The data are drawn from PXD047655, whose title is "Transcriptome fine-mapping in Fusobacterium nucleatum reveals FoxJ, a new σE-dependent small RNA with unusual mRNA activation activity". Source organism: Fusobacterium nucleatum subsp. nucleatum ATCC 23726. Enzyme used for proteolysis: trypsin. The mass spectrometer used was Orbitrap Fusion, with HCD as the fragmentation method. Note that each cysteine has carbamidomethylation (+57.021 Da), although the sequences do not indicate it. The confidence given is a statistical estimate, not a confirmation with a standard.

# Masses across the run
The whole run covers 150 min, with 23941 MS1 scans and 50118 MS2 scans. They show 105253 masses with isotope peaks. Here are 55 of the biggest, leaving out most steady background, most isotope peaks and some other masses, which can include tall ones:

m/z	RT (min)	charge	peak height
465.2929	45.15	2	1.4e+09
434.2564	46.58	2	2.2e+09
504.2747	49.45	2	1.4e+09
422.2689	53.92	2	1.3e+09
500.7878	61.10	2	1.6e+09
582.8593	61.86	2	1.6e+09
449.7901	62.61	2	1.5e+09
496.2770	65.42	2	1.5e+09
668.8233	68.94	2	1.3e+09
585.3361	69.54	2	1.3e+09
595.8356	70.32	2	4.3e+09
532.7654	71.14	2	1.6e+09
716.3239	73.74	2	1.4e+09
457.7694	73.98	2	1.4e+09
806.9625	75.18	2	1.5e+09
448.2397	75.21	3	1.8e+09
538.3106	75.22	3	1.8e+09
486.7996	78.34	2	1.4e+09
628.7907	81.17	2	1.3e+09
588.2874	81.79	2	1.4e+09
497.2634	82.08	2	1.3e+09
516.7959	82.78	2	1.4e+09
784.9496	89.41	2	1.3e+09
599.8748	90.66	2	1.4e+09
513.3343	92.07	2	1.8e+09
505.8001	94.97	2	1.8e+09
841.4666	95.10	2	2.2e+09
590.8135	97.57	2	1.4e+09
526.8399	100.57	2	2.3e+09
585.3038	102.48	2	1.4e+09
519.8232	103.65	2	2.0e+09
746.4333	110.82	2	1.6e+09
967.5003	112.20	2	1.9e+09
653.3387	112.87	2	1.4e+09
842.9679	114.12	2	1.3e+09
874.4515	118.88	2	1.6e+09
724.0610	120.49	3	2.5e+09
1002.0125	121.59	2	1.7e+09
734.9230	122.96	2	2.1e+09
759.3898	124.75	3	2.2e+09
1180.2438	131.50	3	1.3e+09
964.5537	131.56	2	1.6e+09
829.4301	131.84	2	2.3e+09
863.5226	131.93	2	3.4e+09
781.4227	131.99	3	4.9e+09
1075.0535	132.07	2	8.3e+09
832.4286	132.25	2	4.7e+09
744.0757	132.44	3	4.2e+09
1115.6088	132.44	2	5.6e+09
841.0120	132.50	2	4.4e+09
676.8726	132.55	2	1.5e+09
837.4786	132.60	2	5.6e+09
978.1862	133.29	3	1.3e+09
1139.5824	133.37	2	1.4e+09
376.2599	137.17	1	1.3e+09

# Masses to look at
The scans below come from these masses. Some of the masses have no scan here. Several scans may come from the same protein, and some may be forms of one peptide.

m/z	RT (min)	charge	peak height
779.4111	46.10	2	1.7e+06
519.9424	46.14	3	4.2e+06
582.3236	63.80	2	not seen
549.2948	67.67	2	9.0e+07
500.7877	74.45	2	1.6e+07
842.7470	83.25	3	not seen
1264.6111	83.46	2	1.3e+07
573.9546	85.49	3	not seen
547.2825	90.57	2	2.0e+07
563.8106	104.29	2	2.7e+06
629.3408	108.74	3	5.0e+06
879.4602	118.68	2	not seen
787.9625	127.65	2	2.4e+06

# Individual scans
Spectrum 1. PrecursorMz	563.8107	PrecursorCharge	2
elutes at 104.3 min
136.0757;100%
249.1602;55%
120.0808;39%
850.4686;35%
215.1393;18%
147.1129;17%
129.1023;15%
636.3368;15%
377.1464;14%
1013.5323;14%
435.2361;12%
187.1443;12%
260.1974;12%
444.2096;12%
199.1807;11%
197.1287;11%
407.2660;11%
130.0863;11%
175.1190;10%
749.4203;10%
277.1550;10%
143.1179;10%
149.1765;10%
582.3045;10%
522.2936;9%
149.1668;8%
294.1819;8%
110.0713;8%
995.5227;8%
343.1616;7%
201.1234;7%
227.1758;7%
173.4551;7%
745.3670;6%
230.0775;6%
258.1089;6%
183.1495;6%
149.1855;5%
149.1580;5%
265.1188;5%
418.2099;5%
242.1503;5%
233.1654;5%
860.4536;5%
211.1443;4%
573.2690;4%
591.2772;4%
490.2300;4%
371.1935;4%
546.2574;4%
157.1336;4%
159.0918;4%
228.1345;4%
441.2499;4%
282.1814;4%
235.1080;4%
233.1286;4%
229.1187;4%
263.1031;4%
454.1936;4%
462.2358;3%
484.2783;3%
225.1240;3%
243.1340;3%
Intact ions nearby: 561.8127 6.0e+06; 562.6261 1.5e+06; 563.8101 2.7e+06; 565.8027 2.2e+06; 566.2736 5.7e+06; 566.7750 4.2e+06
Best match: IYTLNDFLK (0.99)
Annotation:
* 147.11 = y1 +K
* 260.20 = y2 +L
* 407.27 = y3 +F
* 522.29 = y4 +D
* 636.34 = y5 +N
* 749.42 = y6 +L
* 850.47 = y7 +T
* 1013.53 = y8 +Y
* 277.16 = b2 +IY
* 129.10 = y1-18
* 130.09 = y1-17
* 995.52 = y8-18
* 249.16 = a2
* 187.14 = int. TL-28
* 197.13 = int. TL-18
* 215.14 = int. TL
* 228.13 = int. LN
* 230.08 = int. ND
* 235.11 = int. DF-28
* 263.10 = int. DF
* 265.12 = int. YT
* 343.16 = int. LND
* 377.15 = int. NDF
* 444.21 = int. TLND
* 490.23 = int. LNDF
* 120.08 = F immonium
* 136.08 = Y immonium

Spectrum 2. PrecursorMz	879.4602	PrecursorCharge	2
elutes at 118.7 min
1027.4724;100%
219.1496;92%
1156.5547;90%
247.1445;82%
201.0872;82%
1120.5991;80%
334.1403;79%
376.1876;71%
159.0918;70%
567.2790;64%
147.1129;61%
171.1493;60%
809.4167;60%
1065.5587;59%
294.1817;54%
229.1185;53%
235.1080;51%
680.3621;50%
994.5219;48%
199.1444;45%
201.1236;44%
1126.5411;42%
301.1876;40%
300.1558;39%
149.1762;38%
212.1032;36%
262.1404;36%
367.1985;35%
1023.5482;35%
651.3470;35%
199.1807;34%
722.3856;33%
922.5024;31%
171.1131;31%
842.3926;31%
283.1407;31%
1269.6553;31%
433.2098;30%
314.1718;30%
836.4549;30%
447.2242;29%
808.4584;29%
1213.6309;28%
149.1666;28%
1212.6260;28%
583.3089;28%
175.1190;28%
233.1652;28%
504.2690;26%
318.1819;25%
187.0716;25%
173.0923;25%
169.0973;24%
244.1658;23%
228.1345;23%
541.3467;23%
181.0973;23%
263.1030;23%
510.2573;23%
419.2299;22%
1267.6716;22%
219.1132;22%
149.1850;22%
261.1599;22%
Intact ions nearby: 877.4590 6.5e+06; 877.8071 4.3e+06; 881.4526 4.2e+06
Best match: VFADLFAGTGVIGSEFK (0.99)
Annotation:
* 147.11 = y1 +K
* 294.18 = y2 +F
* 510.26 = y4 +SE
* 567.28 = y5 +G
* 680.36 = y6 +I
* 836.45 = y8 +GV
* 994.52 = y10 +GT
* 1065.56 = y11 +A
* 1212.63 = y12 +F
* 247.14 = b2 +VF
* 318.18 = b3 +A
* 433.21 = b4 +D
* 219.15 = a2
* 300.16 = int. ADL
* 334.14 = int. FAD
* 376.19 = int. DLF
* 447.22 = int. FADL
* 1213.63 = y12 iso1

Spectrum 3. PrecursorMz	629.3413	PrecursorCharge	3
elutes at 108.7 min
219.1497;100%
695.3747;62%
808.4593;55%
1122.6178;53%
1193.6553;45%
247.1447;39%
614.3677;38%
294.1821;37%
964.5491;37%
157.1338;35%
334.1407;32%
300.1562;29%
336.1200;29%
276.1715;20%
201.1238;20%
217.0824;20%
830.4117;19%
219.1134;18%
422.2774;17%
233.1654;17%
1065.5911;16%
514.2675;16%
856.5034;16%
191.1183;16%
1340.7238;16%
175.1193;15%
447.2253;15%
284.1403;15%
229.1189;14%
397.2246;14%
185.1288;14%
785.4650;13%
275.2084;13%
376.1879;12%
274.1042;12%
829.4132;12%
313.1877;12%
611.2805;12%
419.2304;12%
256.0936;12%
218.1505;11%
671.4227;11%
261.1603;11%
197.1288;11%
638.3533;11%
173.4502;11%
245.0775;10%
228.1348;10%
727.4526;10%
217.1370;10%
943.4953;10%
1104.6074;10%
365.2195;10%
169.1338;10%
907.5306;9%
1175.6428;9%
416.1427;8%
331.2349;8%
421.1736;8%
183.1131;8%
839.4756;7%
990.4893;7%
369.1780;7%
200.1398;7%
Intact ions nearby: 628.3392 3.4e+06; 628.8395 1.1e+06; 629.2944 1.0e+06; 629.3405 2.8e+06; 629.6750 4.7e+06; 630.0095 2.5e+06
Relative to scan 2, the neutral mass is about 128.10 Da heavier. Shared peaks include scan 2's b2. Moved by the same mass: scan 2's y1 to 275.21 (y2 here), y2 to 422.28 (y3 here), y4 to 638.35 (y5 here), y5 to 695.37 (y6 here), y6 to 808.46 (y7 here).
Best match: VFADLFAGTGVIGSEFKK (0.99)
Annotation:
* 275.21 = y2 +KK
* 422.28 = y3 +F
* 638.35 = y5 +SE
* 695.37 = y6 +G
* 808.46 = y7 +I
* 907.53 = y8 +V
* 964.55 = y9 +G
* 1065.59 = y10 +T
* 1122.62 = y11 +G
* 1193.66 = y12 +A
* 1340.72 = y13 +F
* 247.14 = b2 +VF
* 1104.61 = y11-18
* 1175.64 = y12-18
* 219.15 = a2
* 191.12 = int. FA-28
* 201.12 = int. DL-28
* 217.08 = int. SE
* 219.11 = int. FA
* 229.12 = int. DL
* 233.17 = int. LF-28
* 256.09 = int. GSE-18
* 261.16 = int. LF
* 274.10 = int. GSE
* 276.17 = int. FK
* 300.16 = int. ADL
* 334.14 = int. FAD
* 376.19 = int. DLF
* 421.17 = int. GSEF
* 447.23 = int. FADL
Another precursor seems to contribute: DENGLIPWLAK, 2+, precursor 628.34. Ions: y2 218.15, b2 245.08, y3 331.23, b4 416.14, y5 614.37, y6 727.45

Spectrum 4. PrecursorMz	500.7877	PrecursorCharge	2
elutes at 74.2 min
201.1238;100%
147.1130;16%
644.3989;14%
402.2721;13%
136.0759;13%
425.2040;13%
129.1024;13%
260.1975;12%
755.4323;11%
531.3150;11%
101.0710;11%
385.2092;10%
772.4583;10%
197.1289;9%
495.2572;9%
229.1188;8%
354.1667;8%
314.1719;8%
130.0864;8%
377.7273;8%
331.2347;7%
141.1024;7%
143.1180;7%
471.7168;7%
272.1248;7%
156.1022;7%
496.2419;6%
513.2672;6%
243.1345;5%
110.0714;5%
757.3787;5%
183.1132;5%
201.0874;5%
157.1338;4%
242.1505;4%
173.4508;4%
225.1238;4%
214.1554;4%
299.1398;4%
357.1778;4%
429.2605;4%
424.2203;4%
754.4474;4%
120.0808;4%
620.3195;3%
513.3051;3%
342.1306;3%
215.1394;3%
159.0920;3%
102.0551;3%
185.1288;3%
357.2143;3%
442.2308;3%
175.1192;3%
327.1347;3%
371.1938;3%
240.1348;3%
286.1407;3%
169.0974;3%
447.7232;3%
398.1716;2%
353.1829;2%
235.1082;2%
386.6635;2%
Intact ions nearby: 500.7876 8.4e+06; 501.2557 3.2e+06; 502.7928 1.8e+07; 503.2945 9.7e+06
Best match: DIQLEAAIK (0.99)
Annotation:
* 147.11 = y1 +K
* 260.20 = y2 +I
* 331.23 = y3 +A
* 402.27 = y4 +A
* 531.32 = y5 +E
* 644.40 = y6 +L
* 772.46 = y7 +Q
* 229.12 = b2 +DI
* 357.18 = b3 +Q
* 129.10 = y1-18
* 130.09 = y1-17
* 513.31 = y5-18
* 754.45 = y7-18
* 755.43 = y7-17
* 377.73 = y7-18^2
* 201.12 = a2
* 157.13 = int. AI-28
* 185.13 = int. AI
* 201.09 = int. EA
* 214.16 = int. IQ-28
* 215.14 = int. LE-28
* 225.12 = int. LE-18
* 242.15 = int. IQ
* 243.13 = int. LE
* 272.12 = int. EAA
* 314.17 = int. LEA
* 353.18 = int. QLE-18
* 371.19 = int. QLE
* 385.21 = int. LEAA
* 442.23 = int. QLEA
* 101.07 = Q immonium
* 102.06 = E immonium

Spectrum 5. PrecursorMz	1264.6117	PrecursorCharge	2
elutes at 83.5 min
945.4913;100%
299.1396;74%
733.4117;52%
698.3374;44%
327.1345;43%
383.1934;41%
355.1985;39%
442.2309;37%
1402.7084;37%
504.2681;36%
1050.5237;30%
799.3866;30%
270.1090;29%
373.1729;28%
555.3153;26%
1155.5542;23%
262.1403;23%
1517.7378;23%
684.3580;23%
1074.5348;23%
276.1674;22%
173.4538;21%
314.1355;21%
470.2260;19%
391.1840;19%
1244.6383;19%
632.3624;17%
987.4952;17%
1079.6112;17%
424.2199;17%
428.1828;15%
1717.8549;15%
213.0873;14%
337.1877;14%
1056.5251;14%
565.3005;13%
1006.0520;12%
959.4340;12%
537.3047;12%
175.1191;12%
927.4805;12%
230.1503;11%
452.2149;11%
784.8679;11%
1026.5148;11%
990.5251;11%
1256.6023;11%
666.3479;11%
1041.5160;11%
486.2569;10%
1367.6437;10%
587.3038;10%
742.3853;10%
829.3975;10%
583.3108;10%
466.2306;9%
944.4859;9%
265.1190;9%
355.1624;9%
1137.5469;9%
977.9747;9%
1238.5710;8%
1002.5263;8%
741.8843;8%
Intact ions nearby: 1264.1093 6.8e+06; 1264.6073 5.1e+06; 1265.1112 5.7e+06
Best match: YYTPN[Deamidated]GISIDGTGIEPDTKIEDK picked at isotope +1 (0.90)
Annotation:
* 262.14 = y2 +DK
* 391.18 = y3 +E
* 504.27 = y4 +I
* 632.36 = y5 +K
* 733.41 = y6 +T
* 945.49 = y8 +PD
* 1074.53 = y9 +E
* 1244.64 = y11 +GI
* 1402.71 = y13 +GT
* 1517.74 = y14 +D
* 1717.85 = y16 +SI
* 944.49 = y18^2 +GI
* 1050.52 = y20^2 +PN[Deamidated]
* 327.13 = b2 +YY
* 428.18 = b3 +T
* 373.17 = y3-18
* 486.26 = y4-18
* 927.48 = y8-18
* 1056.53 = y9-18
* 1041.52 = y20-18^2
* 299.14 = a2
* 213.09 = int. PN[Deamidated]
* 230.15 = int. TK
* 265.12 = int. YT
* 270.11 = int. PN[Deamidated]G
* 314.14 = int. TPN[Deamidated]
* 383.19 = int. PN[Deamidated]GI
* 442.23 = int. PDTK
* 470.23 = int. PN[Deamidated]GIS
* 555.32 = int. PDTKI
* 583.31 = int. PN[Deamidated]GISI
* 684.36 = int. PDTKIE

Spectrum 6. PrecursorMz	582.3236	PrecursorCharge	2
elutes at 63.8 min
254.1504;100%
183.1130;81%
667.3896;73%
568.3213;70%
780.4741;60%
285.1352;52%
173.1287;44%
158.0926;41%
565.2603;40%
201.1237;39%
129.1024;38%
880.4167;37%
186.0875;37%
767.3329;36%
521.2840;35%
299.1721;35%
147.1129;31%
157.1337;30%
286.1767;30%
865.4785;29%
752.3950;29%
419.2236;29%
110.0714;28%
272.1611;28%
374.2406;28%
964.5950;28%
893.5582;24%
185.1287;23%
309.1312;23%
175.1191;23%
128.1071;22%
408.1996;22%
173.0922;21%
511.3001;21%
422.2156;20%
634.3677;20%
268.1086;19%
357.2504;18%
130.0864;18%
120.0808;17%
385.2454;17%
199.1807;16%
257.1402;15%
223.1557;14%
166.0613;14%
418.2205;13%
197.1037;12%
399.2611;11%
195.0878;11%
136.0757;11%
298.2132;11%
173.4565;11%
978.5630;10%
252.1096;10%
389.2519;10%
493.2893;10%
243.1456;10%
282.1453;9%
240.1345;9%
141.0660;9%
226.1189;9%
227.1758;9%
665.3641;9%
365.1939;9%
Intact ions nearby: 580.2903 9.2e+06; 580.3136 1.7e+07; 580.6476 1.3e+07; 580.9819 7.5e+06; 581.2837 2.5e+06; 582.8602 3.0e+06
Best match: NALLSFENKK (0.99)
Annotation:
* 147.11 = y1 +K
* 389.25 = y3 +NK
* 665.36 = y5 +FE
* 752.40 = y6 +S
* 865.48 = y7 +L
* 978.56 = y8 +L
* 186.09 = b2 +NA
* 299.17 = b3 +L
* 129.10 = y1-18
* 130.09 = y1-17
* 282.15 = b3-17
* 158.09 = a2
* 120.08 = F immonium

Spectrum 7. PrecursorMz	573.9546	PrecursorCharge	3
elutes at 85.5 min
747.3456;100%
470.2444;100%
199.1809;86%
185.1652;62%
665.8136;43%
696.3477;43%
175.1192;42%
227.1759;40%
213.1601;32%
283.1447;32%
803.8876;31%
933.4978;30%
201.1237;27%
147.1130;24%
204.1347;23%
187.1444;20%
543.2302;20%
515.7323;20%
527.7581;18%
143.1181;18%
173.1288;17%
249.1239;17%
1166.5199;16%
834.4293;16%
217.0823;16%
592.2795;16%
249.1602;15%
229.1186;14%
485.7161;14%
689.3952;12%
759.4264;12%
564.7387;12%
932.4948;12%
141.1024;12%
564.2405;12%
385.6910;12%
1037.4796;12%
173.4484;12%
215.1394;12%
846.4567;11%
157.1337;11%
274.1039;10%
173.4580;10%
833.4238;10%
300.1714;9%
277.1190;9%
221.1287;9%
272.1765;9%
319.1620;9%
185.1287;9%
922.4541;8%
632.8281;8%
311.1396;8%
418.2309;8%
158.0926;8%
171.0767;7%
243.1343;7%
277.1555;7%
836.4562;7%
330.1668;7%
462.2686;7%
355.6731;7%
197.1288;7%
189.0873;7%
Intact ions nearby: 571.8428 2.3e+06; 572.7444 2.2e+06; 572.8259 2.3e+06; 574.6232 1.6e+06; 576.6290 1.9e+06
Best match: ILYFEDSRPNYFR (0.99)
Annotation:
* 175.12 = y1 +R
* 696.35 = y5
* 470.24 = y7^2 +SR
* 527.76 = y8^2 +D
* 592.28 = y9^2 +E
* 665.81 = y10^2 +F
* 747.35 = y11^2 +Y
* 803.89 = y12^2 +L
* 227.18 = b2 +IL
* 158.09 = y1-17
* 922.45 = y7-17
* 1037.48 = y8-17
* 1166.52 = y9-17
* 199.18 = a2
* 249.12 = int. FE-28
* 249.16 = int. LY-28
* 277.12 = int. FE
* 277.16 = int. LY
* 283.14 = int. YF-28
* 311.14 = int. YF

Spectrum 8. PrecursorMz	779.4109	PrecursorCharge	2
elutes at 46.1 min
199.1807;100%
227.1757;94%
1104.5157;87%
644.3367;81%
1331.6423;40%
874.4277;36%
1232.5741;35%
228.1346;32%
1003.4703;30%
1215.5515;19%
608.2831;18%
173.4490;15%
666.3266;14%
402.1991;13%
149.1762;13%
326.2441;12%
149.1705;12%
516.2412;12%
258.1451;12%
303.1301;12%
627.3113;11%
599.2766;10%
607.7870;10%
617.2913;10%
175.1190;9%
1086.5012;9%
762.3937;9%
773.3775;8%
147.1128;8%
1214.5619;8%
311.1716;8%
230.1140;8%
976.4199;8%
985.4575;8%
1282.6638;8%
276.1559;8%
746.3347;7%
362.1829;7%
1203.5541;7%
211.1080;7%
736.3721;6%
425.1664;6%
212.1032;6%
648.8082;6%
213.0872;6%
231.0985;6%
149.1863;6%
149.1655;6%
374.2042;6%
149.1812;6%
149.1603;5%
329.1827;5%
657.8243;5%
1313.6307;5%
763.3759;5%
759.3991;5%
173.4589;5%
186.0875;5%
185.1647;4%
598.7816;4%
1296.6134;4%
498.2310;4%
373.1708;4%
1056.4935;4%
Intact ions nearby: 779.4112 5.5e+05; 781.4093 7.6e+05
Best match: LIVQTETEPRDEK (0.99)
Annotation:
* 147.11 = y1 +K
* 276.16 = y2 +E
* 644.34 = y5 +PRD
* 773.38 = y6 +E
* 874.43 = y7 +T
* 1003.47 = y8 +E
* 1104.52 = y9 +T
* 1232.57 = y10 +Q
* 1331.64 = y11 +V
* 666.33 = y11^2
* 227.18 = b2 +LI
* 326.24 = b3 +V
* 1282.66 = b11
* 258.15 = y2-18
* 373.17 = y3-18
* 627.31 = y5-17
* 985.46 = y8-18
* 1086.50 = y9-18
* 1214.56 = y10-18
* 1215.55 = y10-17
* 607.79 = y10-18^2
* 608.28 = y10-17^2
* 1313.63 = y11-18
* 199.18 = a2
* 212.10 = int. QT-18
* 213.09 = int. TE-18
* 228.13 = int. VQ
* 230.11 = int. QT
* 231.10 = int. TE
* 311.17 = int. VQT-18
* 329.18 = int. VQT
* 498.23 = int. EPRD

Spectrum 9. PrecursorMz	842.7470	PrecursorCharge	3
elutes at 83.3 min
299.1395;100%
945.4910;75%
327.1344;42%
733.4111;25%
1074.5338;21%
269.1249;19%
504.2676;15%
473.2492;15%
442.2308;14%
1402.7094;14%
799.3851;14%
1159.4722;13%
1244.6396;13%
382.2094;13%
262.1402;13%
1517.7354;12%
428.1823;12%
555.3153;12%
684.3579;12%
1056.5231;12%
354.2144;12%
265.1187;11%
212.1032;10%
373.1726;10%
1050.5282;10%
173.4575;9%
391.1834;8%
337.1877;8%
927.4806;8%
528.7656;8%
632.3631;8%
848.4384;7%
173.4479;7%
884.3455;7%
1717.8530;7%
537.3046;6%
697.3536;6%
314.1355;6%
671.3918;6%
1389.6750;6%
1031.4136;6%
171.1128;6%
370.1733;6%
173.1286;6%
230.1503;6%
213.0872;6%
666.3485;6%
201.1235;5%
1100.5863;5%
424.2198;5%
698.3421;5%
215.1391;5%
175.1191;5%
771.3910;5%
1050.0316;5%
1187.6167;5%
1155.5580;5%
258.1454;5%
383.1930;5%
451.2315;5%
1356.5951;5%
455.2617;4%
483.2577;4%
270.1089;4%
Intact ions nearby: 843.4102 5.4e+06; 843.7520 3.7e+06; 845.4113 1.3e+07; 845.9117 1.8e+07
Best match: YYTPNGISIDGTGIEPDTKIEDK (0.99)
Annotation:
* 262.14 = y2 +DK
* 391.18 = y3 +E
* 504.27 = y4 +I
* 632.36 = y5 +K
* 733.41 = y6 +T
* 848.44 = y7 +D
* 945.49 = y8 +P
* 473.25 = y8^2
* 1074.53 = y9 +E
* 1187.62 = y10 +I
* 1244.64 = y11 +G
* 1402.71 = y13 +GT
* 1517.74 = y14 +D
* 1717.85 = y16 +SI
* 1050.03 = y20^2
* 327.13 = b2 +YY
* 428.18 = b3 +T
* 373.17 = y3-18
* 927.48 = y8-18
* 1056.52 = y9-18
* 528.77 = y9-18^2
* 299.14 = a2
* 171.11 = int. GI
* 173.13 = int. IS-28
* 201.12 = int. IS
* 212.10 = int. PN
* 213.09 = int. PD
* 230.15 = int. TK
* 258.15 = int. GIS
* 265.12 = int. YT
* 269.12 = int. PNG
* 314.14 = int. PDT
* 370.17 = int. TPNG
* 382.21 = int. PNGI
* 442.23 = int. PDTK
* 555.32 = int. PDTKI
* 684.36 = int. PDTKIE
* 1050.53 = y20^2 iso1

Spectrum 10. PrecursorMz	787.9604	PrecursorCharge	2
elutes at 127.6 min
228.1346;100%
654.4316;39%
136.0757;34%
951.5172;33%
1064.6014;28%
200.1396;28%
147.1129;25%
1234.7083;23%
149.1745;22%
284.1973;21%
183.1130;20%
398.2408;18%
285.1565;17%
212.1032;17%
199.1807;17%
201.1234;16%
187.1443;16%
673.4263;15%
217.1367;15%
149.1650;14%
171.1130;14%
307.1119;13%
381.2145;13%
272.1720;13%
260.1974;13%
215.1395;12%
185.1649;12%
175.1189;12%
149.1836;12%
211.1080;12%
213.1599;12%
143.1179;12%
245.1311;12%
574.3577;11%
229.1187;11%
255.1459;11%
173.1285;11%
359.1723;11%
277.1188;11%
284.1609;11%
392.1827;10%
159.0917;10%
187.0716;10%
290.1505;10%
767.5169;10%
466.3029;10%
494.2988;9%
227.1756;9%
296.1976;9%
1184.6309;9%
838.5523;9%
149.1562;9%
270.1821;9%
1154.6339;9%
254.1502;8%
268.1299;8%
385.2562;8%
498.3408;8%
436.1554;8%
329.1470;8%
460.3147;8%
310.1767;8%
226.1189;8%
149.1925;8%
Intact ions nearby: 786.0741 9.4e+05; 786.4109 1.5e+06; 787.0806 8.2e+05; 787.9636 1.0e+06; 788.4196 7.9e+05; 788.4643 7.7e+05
Best match: INIGLLYDVNSILK (0.99)
Annotation:
* 147.11 = y1 +K
* 260.20 = y2 +L
* 460.31 = y4 +SI
* 574.36 = y5 +N
* 673.43 = y6 +V
* 951.52 = y8 +YD
* 1064.60 = y9 +L
* 1234.71 = y11 +GL
* 228.13 = b2 +IN
* 398.24 = b4 +IG
* 211.11 = b2-17
* 381.21 = b4-17
* 494.30 = b5-17
* 1184.63 = b11-18
* 200.14 = a2
* 284.20 = int. IGL
* 285.16 = int. NIG
* 329.15 = int. DVN
* 392.18 = int. LYD
* 136.08 = Y immonium
Another precursor seems to contribute: AAFVNDGTIEVSGEEAIGVILPR, 3+, precursor 786.41. Ions: y1 175.12, y2 272.17, b3 290.15, y3 385.26, y4 498.34, y6 654.43, y7 767.52, y8 838.55

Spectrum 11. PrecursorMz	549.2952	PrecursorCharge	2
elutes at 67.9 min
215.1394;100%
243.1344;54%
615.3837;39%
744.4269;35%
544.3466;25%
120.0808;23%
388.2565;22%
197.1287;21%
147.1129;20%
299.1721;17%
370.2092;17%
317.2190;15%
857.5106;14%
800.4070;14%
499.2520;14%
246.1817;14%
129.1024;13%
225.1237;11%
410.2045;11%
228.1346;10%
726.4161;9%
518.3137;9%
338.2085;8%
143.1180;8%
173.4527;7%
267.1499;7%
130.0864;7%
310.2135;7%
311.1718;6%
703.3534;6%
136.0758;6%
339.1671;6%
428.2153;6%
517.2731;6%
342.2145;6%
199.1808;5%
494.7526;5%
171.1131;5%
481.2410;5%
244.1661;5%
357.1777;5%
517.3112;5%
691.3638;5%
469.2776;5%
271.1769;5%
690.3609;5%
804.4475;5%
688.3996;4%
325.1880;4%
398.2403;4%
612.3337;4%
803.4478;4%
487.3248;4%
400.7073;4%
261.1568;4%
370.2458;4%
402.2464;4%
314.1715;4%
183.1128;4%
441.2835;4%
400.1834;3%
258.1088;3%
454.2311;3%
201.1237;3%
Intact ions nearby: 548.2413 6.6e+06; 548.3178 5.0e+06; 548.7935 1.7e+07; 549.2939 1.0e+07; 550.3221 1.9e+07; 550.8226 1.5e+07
Best match: no peptide assigned

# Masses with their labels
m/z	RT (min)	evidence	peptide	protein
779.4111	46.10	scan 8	LIVQTETEPRDEK	rng
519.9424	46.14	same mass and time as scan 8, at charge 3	LIVQTETEPRDEK	rng
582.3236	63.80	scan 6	NALLSFENKK	rng
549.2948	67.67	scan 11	unlabelled	-
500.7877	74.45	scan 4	DIQLEAAIK	ctpA
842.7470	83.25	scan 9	YYTPNGISIDGTGIEPDTKIEDK	ctpA
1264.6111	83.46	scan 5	YYTPN[Deamidated]GISIDGTGIEPDTKIEDK picked at isotope +1	ctpA
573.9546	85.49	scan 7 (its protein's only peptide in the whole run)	ILYFEDSRPNYFR	Uncharacterized protein (D5RBU6) (rests on one peptide)
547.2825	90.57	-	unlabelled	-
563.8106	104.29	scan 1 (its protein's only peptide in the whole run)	IYTLNDFLK	Radical SAM protein, TIGR01212 family (D5RCF5) (rests on one peptide)
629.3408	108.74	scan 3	VFADLFAGTGVIGSEFKK	site-specific DNA-methyltransferase (adenine-specific) (D5RF10)
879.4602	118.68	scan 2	VFADLFAGTGVIGSEFK	site-specific DNA-methyltransferase (adenine-specific) (D5RF10)
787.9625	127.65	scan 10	INIGLLYDVNSILK	rng

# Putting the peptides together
- Scans 2 and 3: 2 peptides of site-specific DNA-methyltransferase (adenine-specific) (HMPREF0397_1795, D5RF10). These scans cover residues 30-47 of its 333 residues.
- Scans 4, 5 and 9: 2 peptides of Peptidase, S41 family (ctpA, D5RD53). These scans cover residues 357-379 and 422-430 of its 439 residues.
- Scans 6, 8 and 10: 3 peptides of Ribonuclease, Rne/Rng family (rng, D5RC71). These scans cover residues 65-74, 85-97 and 182-195 of its 458 residues.